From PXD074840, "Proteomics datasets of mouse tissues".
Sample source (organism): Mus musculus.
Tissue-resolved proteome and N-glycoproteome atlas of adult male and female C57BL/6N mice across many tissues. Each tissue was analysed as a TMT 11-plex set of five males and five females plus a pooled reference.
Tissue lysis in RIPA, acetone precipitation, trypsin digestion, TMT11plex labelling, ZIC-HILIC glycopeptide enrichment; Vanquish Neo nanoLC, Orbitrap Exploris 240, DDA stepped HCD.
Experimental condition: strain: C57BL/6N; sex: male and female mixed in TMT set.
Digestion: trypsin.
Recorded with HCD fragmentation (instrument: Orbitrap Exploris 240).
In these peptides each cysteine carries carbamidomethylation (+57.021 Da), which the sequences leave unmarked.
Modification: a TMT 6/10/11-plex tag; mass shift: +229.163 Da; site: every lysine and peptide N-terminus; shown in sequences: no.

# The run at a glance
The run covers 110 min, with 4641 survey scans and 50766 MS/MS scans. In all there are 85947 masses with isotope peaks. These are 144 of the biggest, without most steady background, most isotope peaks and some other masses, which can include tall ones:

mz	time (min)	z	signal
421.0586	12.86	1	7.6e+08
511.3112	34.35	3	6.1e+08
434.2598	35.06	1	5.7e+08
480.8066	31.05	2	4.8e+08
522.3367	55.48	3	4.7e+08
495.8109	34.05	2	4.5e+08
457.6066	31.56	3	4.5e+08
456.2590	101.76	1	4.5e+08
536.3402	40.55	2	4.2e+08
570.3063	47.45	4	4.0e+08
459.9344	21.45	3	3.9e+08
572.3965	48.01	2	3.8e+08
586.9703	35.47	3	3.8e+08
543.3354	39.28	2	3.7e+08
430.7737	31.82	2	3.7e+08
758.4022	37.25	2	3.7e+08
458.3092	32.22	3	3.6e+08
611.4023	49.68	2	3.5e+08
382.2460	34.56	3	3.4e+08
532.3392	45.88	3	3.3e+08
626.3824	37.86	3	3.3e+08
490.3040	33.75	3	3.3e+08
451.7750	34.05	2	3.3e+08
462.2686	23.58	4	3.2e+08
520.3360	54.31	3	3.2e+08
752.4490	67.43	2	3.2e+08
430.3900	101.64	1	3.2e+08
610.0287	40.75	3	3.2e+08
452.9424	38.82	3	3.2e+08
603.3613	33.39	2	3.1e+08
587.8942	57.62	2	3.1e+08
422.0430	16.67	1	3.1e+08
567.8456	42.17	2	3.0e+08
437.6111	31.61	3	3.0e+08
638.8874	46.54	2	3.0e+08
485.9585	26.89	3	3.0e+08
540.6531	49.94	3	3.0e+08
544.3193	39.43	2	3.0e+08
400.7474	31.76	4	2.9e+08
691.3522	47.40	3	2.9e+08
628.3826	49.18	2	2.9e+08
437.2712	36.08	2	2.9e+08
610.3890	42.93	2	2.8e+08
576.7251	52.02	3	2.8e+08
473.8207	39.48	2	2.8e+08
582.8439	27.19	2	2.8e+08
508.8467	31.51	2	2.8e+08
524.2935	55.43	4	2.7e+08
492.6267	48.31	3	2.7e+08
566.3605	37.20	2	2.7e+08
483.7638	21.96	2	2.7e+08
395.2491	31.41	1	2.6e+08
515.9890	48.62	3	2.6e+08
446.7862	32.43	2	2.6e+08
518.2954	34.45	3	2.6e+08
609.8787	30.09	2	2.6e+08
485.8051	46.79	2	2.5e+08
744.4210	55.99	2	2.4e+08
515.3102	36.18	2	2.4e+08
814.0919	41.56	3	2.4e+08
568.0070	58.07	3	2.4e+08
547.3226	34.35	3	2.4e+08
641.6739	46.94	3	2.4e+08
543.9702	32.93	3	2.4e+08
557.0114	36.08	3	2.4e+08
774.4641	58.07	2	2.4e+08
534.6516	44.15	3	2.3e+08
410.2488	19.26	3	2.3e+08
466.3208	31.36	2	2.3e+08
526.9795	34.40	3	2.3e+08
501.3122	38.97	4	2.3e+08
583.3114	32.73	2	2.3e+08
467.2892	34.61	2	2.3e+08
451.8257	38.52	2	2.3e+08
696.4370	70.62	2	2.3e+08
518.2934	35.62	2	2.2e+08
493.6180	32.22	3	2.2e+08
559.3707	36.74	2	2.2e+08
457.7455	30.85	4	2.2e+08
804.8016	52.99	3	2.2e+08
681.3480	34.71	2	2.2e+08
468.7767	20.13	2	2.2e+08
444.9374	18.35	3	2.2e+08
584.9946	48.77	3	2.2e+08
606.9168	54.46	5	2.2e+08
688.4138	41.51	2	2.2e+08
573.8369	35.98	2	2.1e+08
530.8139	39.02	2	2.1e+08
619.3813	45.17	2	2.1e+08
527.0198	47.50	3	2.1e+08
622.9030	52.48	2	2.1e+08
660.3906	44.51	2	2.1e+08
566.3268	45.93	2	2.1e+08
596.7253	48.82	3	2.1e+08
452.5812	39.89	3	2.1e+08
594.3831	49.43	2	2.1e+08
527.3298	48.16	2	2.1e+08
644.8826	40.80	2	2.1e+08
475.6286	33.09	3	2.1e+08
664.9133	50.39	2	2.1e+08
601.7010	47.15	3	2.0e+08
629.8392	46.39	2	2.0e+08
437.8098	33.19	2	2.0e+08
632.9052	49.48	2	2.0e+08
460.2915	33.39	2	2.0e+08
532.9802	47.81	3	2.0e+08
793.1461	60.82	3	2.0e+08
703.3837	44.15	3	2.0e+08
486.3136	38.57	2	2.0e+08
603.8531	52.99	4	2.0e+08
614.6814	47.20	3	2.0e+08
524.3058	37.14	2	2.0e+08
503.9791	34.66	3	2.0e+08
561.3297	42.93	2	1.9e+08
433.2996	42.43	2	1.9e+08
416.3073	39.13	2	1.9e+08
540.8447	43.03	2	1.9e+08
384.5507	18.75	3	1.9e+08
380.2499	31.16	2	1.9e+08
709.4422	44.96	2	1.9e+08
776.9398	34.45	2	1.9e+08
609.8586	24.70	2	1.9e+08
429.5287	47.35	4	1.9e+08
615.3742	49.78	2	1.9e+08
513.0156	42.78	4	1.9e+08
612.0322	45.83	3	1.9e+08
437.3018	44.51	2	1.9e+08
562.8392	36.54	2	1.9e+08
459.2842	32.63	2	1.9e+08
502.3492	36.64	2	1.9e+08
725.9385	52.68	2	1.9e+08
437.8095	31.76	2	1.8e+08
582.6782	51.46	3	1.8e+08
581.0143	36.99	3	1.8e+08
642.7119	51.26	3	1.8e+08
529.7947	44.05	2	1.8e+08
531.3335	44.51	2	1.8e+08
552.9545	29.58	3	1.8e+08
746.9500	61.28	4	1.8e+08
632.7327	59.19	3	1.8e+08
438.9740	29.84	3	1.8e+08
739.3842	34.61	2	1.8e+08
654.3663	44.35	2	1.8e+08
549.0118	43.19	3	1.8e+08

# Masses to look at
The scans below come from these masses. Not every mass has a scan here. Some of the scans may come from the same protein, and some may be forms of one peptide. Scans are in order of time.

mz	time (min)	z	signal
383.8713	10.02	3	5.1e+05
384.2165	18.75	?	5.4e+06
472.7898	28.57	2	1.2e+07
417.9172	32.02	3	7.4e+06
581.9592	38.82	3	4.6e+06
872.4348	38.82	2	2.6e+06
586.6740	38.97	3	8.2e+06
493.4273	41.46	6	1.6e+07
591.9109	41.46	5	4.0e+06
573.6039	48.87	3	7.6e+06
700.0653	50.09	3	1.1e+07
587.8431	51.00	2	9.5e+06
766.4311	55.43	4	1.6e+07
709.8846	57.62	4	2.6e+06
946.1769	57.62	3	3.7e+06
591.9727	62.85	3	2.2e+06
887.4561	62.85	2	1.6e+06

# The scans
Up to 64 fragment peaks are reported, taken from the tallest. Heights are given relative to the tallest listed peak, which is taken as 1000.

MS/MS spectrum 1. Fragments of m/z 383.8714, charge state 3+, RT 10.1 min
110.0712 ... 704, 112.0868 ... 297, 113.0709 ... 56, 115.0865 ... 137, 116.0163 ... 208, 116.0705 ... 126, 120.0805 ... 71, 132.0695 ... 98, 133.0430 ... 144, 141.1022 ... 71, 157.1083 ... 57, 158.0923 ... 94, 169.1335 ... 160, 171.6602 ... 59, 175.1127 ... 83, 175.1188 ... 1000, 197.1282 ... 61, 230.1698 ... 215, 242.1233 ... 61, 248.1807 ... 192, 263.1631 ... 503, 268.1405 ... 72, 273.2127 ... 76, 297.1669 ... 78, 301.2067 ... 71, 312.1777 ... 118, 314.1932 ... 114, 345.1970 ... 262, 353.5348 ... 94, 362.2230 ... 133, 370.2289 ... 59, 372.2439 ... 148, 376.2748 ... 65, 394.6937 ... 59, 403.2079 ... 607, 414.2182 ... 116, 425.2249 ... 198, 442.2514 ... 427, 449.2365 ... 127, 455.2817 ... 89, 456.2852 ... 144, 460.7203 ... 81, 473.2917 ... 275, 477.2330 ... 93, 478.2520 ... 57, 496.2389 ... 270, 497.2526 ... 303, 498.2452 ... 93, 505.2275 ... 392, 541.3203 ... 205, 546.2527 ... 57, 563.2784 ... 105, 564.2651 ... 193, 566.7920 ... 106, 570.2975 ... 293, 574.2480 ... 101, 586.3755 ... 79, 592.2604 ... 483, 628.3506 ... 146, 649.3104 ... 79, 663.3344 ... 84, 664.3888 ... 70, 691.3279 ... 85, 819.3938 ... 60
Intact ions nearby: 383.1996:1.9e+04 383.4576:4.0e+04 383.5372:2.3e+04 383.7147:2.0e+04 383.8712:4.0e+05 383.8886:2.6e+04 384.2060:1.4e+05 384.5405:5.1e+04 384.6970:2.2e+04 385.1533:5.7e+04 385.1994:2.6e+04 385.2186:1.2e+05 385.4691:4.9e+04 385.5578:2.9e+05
Candidates:
1. DCSVQRR - 0.99
Ions assigned: 112.09 -> imm R-NH3 | 133.04 -> imm C(cam) | 157.11 -> y1-H2O+ | 158.09 -> y1-NH3+ | 175.12 -> y1+ | 230.17 -> tag ion | 314.19 -> y2-NH3+ | 345.20 -> b1+ | 394.69 -> y6-NH3++ | 403.21 -> y6++ | 442.25 -> y3-NH3+ | 477.23 -> a2+ | 505.23 -> b2+ | 541.32 -> y4-NH3+ | 564.27 -> a3+ | 574.25 -> b3-H2O+ | 592.26 -> b3+ | 628.35 -> y5-NH3+ | 663.33 -> a4+ | 691.33 -> b4+ | 819.39 -> b5+
Another precursor seems to contribute: AATINHHR (3+, m/z 383.55): 312.18 -> y2+ | 372.24 -> b2+ | 449.24 -> y3+ | 473.29 -> b3+ | 563.28 -> y4+ | 586.38 -> b4+

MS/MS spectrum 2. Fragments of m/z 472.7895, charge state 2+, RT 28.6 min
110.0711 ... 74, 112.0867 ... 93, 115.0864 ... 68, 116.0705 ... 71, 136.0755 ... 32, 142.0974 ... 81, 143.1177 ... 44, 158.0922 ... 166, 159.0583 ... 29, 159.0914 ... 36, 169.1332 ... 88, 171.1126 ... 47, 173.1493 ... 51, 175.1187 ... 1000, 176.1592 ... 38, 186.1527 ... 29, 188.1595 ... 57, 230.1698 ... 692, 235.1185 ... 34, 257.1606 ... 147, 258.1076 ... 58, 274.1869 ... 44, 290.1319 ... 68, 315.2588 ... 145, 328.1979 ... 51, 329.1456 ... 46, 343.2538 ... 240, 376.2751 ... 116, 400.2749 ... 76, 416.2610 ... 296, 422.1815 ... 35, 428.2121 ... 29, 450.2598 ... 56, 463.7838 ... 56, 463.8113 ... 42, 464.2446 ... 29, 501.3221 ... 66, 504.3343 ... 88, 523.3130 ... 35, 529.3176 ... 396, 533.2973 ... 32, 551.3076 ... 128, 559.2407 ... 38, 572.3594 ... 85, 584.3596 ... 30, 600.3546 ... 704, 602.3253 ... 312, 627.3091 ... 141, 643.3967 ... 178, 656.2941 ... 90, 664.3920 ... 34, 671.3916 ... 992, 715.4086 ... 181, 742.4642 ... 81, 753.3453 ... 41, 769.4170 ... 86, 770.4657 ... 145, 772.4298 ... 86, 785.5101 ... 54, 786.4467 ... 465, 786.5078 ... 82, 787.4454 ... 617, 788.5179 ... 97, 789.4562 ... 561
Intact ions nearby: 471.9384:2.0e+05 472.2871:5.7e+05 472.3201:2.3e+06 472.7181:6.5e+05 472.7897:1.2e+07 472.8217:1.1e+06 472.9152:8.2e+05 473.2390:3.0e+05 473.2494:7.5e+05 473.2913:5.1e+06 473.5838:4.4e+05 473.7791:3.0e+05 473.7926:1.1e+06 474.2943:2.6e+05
Candidates:
1. LGEAAVR - 0.99
Ions assigned: 112.09 -> imm R-NH3 | 143.12 -> int AV-CO | 158.09 -> y1-NH3+ | 171.11 -> int AV | 175.12 -> y1+ | 230.17 -> tag ion | 257.16 -> y2-NH3+ | 258.11 -> int GEA | 274.19 -> y2+ | 315.26 -> a1+ | 328.20 -> y3-NH3+ | 329.15 -> int GEAA | 343.25 -> b1+ | 400.27 -> b2+ | 416.26 -> y4+ | 463.78 -> parent-H2O++ | 501.32 -> a3+ | 529.32 -> b3+ | 572.36 -> a4+ | 600.35 -> b4+ | 602.33 -> y6+ | 643.40 -> a5+ | 671.39 -> b5+ | 742.46 -> a6+ | 770.47 -> b6+

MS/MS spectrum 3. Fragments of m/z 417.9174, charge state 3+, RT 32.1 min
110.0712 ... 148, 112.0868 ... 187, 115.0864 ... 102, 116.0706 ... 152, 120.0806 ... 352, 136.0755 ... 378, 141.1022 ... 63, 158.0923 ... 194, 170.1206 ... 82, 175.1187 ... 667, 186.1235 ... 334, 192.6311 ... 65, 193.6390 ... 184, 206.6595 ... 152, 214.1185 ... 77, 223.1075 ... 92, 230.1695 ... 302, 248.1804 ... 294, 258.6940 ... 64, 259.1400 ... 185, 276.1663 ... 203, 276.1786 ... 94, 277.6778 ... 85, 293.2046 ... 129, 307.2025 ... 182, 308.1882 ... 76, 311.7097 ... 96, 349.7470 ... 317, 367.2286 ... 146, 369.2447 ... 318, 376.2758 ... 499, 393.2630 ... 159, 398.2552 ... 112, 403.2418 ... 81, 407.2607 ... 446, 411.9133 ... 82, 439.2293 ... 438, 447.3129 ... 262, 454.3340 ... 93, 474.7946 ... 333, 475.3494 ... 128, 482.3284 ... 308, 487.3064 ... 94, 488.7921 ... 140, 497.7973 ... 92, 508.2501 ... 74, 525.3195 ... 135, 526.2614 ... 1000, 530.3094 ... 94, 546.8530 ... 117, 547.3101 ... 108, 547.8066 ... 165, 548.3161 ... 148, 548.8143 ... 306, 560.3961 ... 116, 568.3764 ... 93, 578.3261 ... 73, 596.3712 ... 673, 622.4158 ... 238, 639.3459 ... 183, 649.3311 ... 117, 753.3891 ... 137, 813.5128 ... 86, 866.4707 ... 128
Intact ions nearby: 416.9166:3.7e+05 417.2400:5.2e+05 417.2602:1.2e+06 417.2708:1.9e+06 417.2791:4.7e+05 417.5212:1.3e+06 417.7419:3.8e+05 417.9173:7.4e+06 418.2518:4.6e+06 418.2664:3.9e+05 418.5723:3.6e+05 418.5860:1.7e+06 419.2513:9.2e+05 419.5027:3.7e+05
Candidates:
1. RLNISYTR - 0.99
Ions assigned: 112.09 -> imm R-NH3 | 136.08 -> imm Y | 158.09 -> y1-NH3+ | 175.12 -> y1+ | 193.64 -> b1++ | 230.17 -> tag ion | 259.14 -> y2-NH3+ | 276.17 -> y2+ | 307.20 -> b3++ | 398.26 -> b5-H2O++ | 407.26 -> b5++ | 411.91 -> parent-H2O+++ | 439.23 -> y3+ | 482.33 -> b2-NH3+ | 488.79 -> b6++ | 508.25 -> y4-H2O+ | 526.26 -> y4+ | 530.31 -> b7-H2O++ | 596.37 -> b3-NH3+ | 639.35 -> y5+ | 753.39 -> y6+ | 813.51 -> b5+ | 866.47 -> y7+

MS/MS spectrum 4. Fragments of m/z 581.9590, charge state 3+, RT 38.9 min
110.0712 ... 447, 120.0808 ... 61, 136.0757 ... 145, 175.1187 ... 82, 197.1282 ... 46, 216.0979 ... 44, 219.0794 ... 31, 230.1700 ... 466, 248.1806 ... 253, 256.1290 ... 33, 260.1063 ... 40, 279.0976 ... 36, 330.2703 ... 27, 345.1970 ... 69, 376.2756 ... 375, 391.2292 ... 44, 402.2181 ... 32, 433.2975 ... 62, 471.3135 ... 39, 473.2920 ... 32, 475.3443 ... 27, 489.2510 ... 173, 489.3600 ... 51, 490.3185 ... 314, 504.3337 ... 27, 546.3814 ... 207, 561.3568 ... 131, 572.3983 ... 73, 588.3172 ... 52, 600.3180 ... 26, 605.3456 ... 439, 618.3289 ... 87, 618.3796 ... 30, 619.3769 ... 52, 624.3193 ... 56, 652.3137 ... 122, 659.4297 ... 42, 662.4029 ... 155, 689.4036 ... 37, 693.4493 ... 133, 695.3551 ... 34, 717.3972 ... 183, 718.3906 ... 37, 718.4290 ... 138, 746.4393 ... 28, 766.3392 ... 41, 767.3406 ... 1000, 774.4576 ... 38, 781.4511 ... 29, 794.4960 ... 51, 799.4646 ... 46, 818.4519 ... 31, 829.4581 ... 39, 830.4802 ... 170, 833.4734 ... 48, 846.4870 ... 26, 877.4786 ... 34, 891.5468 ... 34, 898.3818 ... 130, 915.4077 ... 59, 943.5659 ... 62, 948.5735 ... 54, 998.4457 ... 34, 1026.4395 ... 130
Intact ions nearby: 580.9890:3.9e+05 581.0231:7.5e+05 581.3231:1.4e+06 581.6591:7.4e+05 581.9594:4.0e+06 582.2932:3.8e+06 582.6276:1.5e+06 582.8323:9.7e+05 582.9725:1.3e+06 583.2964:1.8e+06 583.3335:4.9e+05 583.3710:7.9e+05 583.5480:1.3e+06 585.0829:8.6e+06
Candidates:
1. DGSYDMQIDNK - 0.99
Ions assigned: 136.08 -> imm Y | 230.17 -> tag ion | 260.11 -> int MQ | 279.10 -> int YD | 345.20 -> b1+ | 376.28 -> y1+ | 402.22 -> b2+ | 473.29 -> y2-NH3+ | 489.25 -> b3+ | 490.32 -> y2+ | 588.32 -> y3-NH3+ | 605.35 -> y3+ | 624.32 -> a4+ | 652.31 -> b4+ | 718.43 -> y4+ | 767.34 -> b5+ | 829.46 -> y5-NH3+ | 846.49 -> y5+ | 898.38 -> b6+ | 998.45 -> a7+ | 1026.44 -> b7+

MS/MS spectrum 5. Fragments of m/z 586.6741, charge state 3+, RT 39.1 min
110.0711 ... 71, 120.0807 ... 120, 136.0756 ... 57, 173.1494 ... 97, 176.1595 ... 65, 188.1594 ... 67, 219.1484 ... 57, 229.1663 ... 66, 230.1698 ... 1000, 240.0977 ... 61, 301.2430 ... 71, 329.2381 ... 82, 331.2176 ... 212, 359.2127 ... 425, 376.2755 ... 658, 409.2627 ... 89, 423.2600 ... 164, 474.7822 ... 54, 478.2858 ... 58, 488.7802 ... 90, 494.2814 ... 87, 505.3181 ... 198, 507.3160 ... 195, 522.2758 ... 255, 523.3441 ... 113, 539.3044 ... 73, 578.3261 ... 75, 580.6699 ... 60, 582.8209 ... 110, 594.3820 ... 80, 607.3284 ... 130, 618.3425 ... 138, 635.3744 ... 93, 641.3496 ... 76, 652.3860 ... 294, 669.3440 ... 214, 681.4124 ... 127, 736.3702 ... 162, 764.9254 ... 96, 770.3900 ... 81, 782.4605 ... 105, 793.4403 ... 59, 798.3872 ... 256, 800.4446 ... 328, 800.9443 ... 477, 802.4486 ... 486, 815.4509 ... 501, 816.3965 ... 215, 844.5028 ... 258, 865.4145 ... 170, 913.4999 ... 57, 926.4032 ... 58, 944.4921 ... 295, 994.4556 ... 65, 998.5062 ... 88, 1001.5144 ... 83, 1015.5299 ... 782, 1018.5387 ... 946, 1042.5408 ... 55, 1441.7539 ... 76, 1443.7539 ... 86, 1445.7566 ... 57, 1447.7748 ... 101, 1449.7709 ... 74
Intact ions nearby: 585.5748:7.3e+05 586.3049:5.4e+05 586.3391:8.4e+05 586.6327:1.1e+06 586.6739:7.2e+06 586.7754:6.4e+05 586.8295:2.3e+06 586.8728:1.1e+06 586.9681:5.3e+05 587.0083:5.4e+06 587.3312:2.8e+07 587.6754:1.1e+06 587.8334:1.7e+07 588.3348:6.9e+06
Candidates:
1. EKEMTSAFK - 0.99
Ions assigned: 120.08 -> imm F | 230.17 -> tag ion | 331.22 -> a1+ | 359.21 -> b1+ | 376.28 -> y1+ | 423.26 -> b3++ | 488.78 -> b4++ | 523.34 -> y2+ | 539.30 -> b5++ | 580.67 -> parent-H2O+++ | 582.82 -> b6++ | 594.38 -> y3+ | 618.34 -> b7++ | 681.41 -> y4+ | 782.46 -> y5+ | 913.50 -> y6+ | 1042.54 -> y7+

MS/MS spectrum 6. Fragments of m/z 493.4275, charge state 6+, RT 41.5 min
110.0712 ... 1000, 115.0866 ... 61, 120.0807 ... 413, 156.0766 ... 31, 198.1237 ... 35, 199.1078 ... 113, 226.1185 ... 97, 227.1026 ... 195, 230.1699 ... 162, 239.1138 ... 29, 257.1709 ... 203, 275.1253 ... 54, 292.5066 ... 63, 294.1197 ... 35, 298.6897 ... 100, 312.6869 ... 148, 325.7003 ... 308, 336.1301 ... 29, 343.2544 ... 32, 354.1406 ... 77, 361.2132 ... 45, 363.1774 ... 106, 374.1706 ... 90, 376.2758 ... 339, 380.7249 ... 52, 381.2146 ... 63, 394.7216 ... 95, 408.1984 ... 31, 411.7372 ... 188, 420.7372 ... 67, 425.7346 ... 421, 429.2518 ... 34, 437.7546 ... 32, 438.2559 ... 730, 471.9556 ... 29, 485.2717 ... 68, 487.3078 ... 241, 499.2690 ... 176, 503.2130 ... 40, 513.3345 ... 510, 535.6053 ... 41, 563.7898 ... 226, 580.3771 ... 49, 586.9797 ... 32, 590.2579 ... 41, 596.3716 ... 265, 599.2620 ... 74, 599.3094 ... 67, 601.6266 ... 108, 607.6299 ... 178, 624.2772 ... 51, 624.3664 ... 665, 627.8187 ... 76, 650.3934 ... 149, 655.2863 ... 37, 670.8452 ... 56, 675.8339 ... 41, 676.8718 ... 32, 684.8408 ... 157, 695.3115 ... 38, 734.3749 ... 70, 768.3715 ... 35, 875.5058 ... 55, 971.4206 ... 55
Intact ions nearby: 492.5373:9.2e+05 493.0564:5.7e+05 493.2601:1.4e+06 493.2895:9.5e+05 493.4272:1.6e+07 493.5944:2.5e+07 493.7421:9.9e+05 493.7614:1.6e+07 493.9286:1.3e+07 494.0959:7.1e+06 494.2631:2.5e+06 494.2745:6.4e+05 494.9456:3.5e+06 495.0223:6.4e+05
Candidates:
1. LSGHPEFEAGNVHTDFIPQHHK - 0.99
Ions assigned: 110.07 -> imm H | 120.08 -> imm F | 198.12 -> int PQ-CO | 199.11 -> int PE-CO | 226.12 -> int PQ | 227.10 -> int PE | 230.17 -> tag ion | 239.11 -> int HT | 257.17 -> y2++ | 275.13 -> int HH | 292.51 -> y5+++ | 312.69 -> b4++ | 325.70 -> y3++ | 336.13 -> int HTD-H2O | 343.25 -> b1+ | 354.14 -> int HTD | 361.21 -> b5++ | 363.18 -> int PQH | 374.17 -> int PEF | 376.28 -> y1+ | 381.21 -> y4-NH3++ | 408.20 -> int GNVH | 425.73 -> b6++ | 438.26 -> y5++ | 487.31 -> b3+ | 499.27 -> b7++ | 503.21 -> int PEFE | 513.33 -> y2+ | 535.61 -> b13+++ | 563.79 -> b8++ | 586.98 -> y13+++ | 596.37 -> a4+ | 599.31 -> b9++ | 607.63 -> b15+++ | 624.37 -> b4+ | 627.82 -> b10++ | 650.39 -> y3+ | 675.83 -> b11-H2O++ | 684.84 -> b11++ | 734.37 -> b12++ | 875.51 -> y5+

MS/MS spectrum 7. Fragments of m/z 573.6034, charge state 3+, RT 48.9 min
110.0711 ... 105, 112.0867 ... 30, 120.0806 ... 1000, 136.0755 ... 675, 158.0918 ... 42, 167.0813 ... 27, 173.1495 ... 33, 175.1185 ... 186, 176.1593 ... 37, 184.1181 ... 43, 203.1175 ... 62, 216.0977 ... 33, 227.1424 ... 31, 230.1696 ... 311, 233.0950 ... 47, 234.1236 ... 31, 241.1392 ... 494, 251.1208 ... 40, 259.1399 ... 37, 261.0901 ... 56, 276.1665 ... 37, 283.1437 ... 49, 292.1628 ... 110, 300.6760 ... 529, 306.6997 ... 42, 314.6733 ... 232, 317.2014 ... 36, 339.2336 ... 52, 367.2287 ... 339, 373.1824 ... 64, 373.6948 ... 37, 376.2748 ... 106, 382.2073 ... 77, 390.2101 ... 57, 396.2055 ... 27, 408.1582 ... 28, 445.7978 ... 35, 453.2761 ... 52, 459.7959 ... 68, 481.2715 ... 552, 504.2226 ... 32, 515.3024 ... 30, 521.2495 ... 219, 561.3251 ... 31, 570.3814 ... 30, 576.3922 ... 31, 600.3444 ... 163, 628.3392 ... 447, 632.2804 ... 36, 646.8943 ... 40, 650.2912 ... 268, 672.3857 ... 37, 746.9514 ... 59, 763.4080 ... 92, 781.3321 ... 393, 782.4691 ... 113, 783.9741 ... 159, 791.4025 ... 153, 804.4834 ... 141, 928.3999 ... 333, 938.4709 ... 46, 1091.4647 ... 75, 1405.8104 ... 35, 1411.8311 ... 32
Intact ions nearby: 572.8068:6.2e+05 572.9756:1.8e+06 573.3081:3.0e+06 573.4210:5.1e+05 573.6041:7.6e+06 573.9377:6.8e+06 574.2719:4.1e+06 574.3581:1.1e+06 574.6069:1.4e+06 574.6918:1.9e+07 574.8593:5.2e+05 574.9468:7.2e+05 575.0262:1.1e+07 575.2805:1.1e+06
Candidates:
1. HNFYFMEMNTR - 0.99
Ions assigned: 110.07 -> imm H | 112.09 -> imm R-NH3 | 120.08 -> imm F | 136.08 -> imm Y | 158.09 -> y1-NH3+ | 175.12 -> y1+ | 184.12 -> b1++ | 216.10 -> int NT | 230.17 -> tag ion | 233.10 -> int ME-CO | 241.14 -> b2++ | 259.14 -> y2-NH3+ | 261.09 -> int ME | 276.17 -> y2+ | 314.67 -> b3++ | 339.23 -> a1+ | 367.23 -> b1+ | 373.18 -> y3-NH3+ | 390.21 -> y3+ | 396.21 -> b4++ | 408.16 -> int FME | 453.28 -> a2+ | 481.27 -> b2+ | 504.22 -> y4-NH3+ | 521.25 -> y4+ | 600.34 -> a3+ | 628.34 -> b3+ | 632.28 -> y5-H2O+ | 650.29 -> y5+ | 763.41 -> a4+ | 781.33 -> y6+ | 791.40 -> b4+ | 928.40 -> y7+ | 938.47 -> b5+ | 1091.46 -> y8+

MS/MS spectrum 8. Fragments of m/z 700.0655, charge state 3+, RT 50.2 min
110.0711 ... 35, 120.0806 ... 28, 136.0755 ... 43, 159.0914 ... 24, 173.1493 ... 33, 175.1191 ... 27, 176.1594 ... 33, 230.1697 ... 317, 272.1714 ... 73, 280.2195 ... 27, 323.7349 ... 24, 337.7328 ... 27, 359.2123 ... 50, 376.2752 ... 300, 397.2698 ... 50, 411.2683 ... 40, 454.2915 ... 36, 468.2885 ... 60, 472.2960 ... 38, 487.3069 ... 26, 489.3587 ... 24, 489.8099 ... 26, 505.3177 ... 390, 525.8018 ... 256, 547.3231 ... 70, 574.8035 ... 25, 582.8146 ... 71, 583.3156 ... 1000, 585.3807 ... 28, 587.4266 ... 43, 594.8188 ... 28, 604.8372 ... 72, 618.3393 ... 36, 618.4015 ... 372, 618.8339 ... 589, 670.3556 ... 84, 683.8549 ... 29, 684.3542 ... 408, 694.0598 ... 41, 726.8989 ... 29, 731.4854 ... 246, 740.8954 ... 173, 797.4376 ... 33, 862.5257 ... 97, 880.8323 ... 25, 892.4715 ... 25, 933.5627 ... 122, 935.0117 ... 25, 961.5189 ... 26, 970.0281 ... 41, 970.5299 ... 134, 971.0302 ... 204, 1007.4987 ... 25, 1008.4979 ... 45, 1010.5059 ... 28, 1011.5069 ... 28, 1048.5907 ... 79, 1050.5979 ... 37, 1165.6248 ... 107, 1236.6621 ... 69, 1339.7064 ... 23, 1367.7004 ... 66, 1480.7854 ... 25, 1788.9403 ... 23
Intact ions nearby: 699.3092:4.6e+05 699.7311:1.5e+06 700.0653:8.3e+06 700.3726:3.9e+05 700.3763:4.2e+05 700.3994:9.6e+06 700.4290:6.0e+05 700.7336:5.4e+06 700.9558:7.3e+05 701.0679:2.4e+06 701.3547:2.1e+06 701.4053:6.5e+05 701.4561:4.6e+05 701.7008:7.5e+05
Candidates:
1. KSFNDDAMLIEK - 0.99
Ions assigned: 120.08 -> imm F | 230.17 -> tag ion | 337.73 -> b2++ | 376.28 -> y1+ | 411.27 -> b3++ | 468.29 -> b4++ | 487.31 -> y2-H2O+ | 505.32 -> y2+ | 525.80 -> b5++ | 574.80 -> b6-NH3++ | 583.32 -> b6++ | 587.43 -> b1+ | 618.40 -> y3+ | 618.83 -> b7++ | 684.35 -> b8++ | 694.06 -> parent-H2O+++ | 731.49 -> y4+ | 740.90 -> b9++ | 797.44 -> b10++ | 862.53 -> y5+ | 933.56 -> y6+ | 1048.59 -> y7+ | 1050.60 -> b5+ | 1165.62 -> b6+ | 1236.66 -> b7+ | 1339.71 -> a8+ | 1367.70 -> b8+ | 1480.79 -> b9+

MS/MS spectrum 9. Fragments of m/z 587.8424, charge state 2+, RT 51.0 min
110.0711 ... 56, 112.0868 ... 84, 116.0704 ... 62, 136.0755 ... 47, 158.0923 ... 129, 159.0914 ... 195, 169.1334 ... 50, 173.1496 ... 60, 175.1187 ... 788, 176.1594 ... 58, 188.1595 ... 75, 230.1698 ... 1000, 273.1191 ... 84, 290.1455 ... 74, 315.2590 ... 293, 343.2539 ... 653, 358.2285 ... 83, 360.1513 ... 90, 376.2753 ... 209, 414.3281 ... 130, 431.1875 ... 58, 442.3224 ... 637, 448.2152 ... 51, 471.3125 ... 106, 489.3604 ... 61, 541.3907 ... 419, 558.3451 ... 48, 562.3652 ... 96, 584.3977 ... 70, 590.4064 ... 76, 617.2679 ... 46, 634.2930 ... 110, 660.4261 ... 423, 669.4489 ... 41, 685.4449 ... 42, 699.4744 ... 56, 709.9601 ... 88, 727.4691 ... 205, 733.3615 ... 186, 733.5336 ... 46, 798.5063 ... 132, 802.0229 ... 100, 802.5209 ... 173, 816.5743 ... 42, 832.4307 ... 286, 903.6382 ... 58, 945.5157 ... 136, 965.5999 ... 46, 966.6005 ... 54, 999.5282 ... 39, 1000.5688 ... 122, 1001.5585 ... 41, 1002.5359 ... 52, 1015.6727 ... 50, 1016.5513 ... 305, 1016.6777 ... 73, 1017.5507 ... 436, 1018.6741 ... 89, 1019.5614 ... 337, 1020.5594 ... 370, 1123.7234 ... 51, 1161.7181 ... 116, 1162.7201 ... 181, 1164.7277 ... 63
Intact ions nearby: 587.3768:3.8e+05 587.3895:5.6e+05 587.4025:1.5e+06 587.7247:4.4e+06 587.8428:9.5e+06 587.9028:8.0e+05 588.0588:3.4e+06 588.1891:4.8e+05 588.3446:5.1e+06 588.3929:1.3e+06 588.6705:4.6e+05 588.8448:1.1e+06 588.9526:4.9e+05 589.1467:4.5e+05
Candidates:
1. LVVWASDR - 0.99
Ions assigned: 112.09 -> imm R-NH3 | 158.09 -> y1-NH3+ | 159.09 -> imm W | 175.12 -> y1+ | 230.17 -> tag ion | 273.12 -> y2-NH3+ | 290.15 -> y2+ | 315.26 -> a1+ | 343.25 -> b1+ | 360.15 -> y3-NH3+ | 414.33 -> a2+ | 431.19 -> y4-NH3+ | 442.32 -> b2+ | 448.22 -> y4+ | 541.39 -> b3+ | 617.27 -> y5-NH3+ | 634.29 -> y5+ | 699.47 -> a4+ | 727.47 -> b4+ | 733.36 -> y6+ | 798.51 -> b5+ | 832.43 -> y7+ | 1000.57 -> b7+

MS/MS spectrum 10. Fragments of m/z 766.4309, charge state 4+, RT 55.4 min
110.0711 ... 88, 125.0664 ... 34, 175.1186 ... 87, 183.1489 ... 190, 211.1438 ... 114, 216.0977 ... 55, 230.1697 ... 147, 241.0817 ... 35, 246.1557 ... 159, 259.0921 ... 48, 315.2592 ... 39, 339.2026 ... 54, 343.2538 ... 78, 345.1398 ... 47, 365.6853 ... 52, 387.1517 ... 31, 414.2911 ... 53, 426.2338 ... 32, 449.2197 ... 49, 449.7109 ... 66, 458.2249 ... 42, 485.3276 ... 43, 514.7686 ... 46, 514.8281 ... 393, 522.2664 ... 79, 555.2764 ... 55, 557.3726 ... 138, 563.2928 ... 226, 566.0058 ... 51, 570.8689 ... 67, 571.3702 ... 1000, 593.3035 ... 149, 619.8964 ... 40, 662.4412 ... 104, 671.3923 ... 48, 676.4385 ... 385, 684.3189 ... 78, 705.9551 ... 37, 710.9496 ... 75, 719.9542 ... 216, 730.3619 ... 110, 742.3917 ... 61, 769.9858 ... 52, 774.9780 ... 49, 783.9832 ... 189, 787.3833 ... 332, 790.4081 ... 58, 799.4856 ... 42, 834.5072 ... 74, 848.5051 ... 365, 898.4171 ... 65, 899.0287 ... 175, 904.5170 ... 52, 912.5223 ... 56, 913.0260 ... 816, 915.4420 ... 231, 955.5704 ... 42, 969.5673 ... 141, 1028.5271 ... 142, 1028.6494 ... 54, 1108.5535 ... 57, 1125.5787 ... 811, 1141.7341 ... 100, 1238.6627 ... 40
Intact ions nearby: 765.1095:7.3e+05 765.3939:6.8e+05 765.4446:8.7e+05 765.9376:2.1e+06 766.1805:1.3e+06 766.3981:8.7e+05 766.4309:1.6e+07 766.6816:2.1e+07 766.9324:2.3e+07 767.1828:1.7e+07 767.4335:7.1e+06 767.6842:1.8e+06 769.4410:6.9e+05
Candidates:
1. IAAGEKIPLSQEEIPLQGHAFEAR - 0.99
Ions assigned: 110.07 -> imm H | 175.12 -> y1+ | 183.15 -> int IP-CO | 211.14 -> int IP | 216.10 -> int SQ | 230.17 -> tag ion | 241.08 -> int EE-H2O | 246.16 -> y2+ | 259.09 -> int EE | 315.26 -> a1+ | 339.20 -> int PLQ | 343.25 -> b1+ | 345.14 -> int SQE | 365.69 -> y6++ | 387.15 -> int QEE | 414.29 -> b2+ | 426.23 -> int PLSQ | 449.22 -> y8-H2O++ | 449.71 -> y8-NH3++ | 458.22 -> y8++ | 485.33 -> b3+ | 514.77 -> y9++ | 514.83 -> b6++ | 522.27 -> y4+ | 555.28 -> int PLSQE | 563.29 -> y10++ | 571.37 -> b7++ | 593.30 -> y5+ | 619.90 -> b8++ | 671.39 -> b5+ | 676.44 -> b9++ | 684.32 -> int PLSQEE | 710.95 -> b10-H2O++ | 719.95 -> b10++ | 730.36 -> y6+ | 774.98 -> b11-H2O++ | 783.98 -> b11++ | 787.38 -> y7+ | 848.51 -> b12++ | 898.42 -> y8-NH3+ | 904.52 -> b13-NH3++ | 913.03 -> b13++ | 915.44 -> y8+ | 969.57 -> b14++ | 1028.53 -> y9+ | 1028.65 -> b6+ | 1108.55 -> y10-NH3+ | 1125.58 -> y10+ | 1141.73 -> b7+ | 1238.66 -> y11+

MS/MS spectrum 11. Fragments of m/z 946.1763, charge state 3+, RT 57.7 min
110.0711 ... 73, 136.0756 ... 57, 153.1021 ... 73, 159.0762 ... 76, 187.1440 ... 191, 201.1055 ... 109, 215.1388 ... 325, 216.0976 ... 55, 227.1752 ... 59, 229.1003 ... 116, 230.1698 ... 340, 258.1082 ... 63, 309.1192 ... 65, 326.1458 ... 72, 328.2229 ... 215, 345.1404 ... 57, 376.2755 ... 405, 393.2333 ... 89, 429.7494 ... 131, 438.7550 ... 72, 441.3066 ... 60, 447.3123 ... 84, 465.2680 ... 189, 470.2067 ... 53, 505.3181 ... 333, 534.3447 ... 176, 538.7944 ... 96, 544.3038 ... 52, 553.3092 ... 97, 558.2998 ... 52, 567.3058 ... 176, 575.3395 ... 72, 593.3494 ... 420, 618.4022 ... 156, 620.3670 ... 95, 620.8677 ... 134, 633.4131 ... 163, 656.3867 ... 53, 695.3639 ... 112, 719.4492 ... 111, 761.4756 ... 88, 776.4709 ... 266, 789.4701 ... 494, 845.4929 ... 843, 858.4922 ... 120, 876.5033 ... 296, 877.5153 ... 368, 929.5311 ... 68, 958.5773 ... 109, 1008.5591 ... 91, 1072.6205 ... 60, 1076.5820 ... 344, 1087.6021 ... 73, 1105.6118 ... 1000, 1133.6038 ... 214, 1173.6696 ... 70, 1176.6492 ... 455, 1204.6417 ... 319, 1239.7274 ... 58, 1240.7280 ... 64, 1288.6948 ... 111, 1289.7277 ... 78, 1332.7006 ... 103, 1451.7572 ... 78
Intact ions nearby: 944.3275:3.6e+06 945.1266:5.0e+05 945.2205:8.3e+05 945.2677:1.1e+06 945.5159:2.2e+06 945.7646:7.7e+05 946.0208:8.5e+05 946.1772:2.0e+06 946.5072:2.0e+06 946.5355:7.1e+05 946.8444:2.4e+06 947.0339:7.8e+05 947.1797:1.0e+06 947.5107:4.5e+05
Candidates:
1. YLSPVSAEGAQGGTIAPMTGTIEK - 0.99
Ions assigned: 136.08 -> imm Y | 159.08 -> int SA | 187.14 -> int TI-CO | 201.11 -> int PM-CO | 215.14 -> int TI | 216.10 -> int GGT | 229.10 -> int PM | 230.17 -> tag ion | 258.11 -> int AEG | 345.14 -> int SAEG | 376.28 -> y1+ | 393.23 -> b1+ | 505.32 -> y2+ | 544.30 -> y8-H2O++ | 553.31 -> y8++ | 575.34 -> b3-H2O+ | 593.35 -> b3+ | 618.40 -> y3+ | 719.45 -> y4+ | 761.48 -> a5+ | 776.47 -> y5+ | 789.47 -> b5+ | 858.49 -> b6-H2O+ | 876.50 -> b6+ | 877.52 -> y6+ | 929.53 -> b7-H2O+ | 1008.56 -> y7+ | 1076.58 -> b8+ | 1087.60 -> y8-H2O+ | 1105.61 -> y8+ | 1133.60 -> b9+ | 1176.65 -> y9+ | 1204.64 -> b10+ | 1289.73 -> y10+ | 1332.70 -> b11+

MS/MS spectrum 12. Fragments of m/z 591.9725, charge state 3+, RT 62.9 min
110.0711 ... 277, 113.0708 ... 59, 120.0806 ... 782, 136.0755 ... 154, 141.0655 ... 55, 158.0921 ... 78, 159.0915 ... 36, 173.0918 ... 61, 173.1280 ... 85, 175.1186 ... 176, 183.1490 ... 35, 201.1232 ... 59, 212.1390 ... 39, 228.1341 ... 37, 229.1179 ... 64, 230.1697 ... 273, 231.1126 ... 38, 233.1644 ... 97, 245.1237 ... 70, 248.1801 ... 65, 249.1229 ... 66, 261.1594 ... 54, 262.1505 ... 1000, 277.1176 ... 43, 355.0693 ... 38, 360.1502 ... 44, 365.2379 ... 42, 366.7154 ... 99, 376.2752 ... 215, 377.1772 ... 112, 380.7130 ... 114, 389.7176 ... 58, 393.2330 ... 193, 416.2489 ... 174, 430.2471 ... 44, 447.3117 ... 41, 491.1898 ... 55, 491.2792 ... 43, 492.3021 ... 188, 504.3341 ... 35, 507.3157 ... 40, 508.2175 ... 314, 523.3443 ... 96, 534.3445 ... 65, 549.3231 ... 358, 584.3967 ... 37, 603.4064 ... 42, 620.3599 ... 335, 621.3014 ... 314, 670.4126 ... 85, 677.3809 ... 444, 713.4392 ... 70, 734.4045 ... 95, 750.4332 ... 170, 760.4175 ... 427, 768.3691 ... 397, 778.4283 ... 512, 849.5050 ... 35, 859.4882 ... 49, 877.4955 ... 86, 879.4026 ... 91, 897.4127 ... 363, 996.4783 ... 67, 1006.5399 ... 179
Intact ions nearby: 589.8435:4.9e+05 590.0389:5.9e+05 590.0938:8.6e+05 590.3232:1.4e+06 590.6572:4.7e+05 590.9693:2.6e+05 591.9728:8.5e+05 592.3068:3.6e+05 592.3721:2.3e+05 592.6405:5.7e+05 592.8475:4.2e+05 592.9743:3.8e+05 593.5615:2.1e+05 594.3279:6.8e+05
Candidates:
1. YVGAGTVEFIMDSR - 0.99
Ions assigned: 120.08 -> imm F | 136.08 -> imm Y | 158.09 -> y1-NH3+ | 173.13 -> int TV-CO | 175.12 -> y1+ | 201.12 -> int TV | 228.13 -> int VGA | 229.12 -> int VE | 230.17 -> tag ion | 233.16 -> int FI-CO | 245.12 -> y2-NH3+ | 249.12 -> int EF-CO | 261.16 -> int FI | 262.15 -> y2+ | 277.12 -> int EF | 360.15 -> y3-NH3+ | 365.24 -> a1+ | 377.18 -> y3+ | 393.23 -> b1+ | 491.19 -> y4-NH3+ | 492.30 -> b2+ | 508.22 -> y4+ | 549.32 -> b3+ | 620.36 -> b4+ | 621.30 -> y5+ | 677.38 -> b5+ | 750.43 -> a6+ | 760.42 -> b6-H2O+ | 768.37 -> y6+ | 778.43 -> b6+ | 849.51 -> a7+ | 859.49 -> b7-H2O+ | 877.50 -> b7+ | 879.40 -> y7-H2O+ | 897.41 -> y7+ | 996.48 -> y8+ | 1006.54 -> b8+

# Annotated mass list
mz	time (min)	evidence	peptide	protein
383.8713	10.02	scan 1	DCSVQRR	Mccc1 (or a close relative)
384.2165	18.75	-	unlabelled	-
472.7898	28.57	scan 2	LGEAAVR	Mccc1
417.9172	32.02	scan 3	RLNISYTR	Mccc1
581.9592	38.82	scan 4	DGSYDMQIDNK	Mccc1
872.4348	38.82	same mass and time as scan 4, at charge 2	DGSYDMQIDNK	Mccc1
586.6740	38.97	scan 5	EKEMTSAFK	Mccc1
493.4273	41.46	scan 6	LSGHPEFEAGNVHTDFIPQHHK	Mccc1
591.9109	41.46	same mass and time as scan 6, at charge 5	LSGHPEFEAGNVHTDFIPQHHK	Mccc1
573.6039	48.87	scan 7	HNFYFMEMNTR	Mccc1
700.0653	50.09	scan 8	KSFNDDAMLIEK	Mccc1
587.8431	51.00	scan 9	LVVWASDR	Mccc1
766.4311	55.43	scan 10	IAAGEKIPLSQEEIPLQGHAFEAR	Mccc1
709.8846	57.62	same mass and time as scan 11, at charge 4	YLSPVSAEGAQGGTIAPMTGTIEK	Mccc1
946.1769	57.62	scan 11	YLSPVSAEGAQGGTIAPMTGTIEK	Mccc1
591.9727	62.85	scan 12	YVGAGTVEFIMDSR	Mccc1
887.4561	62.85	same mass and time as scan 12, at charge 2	YVGAGTVEFIMDSR	Mccc1

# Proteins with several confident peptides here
- Scans 1, 2, 3, 4, 5, 6, 7, 8, 9, 10, 11 and 12: 12 peptides of Methylcrotonoyl-CoA carboxylase subunit alpha, mitochondrial (Mccc1, Q99MR8). These scans cover residues 233-244, 271-277, 298-304, 311-335, 358-381, 433-440, 469-490, 515-523, 540-547, 567-577 and 632-655 of its 717 residues. 1 of the peptides could also come from a close relative.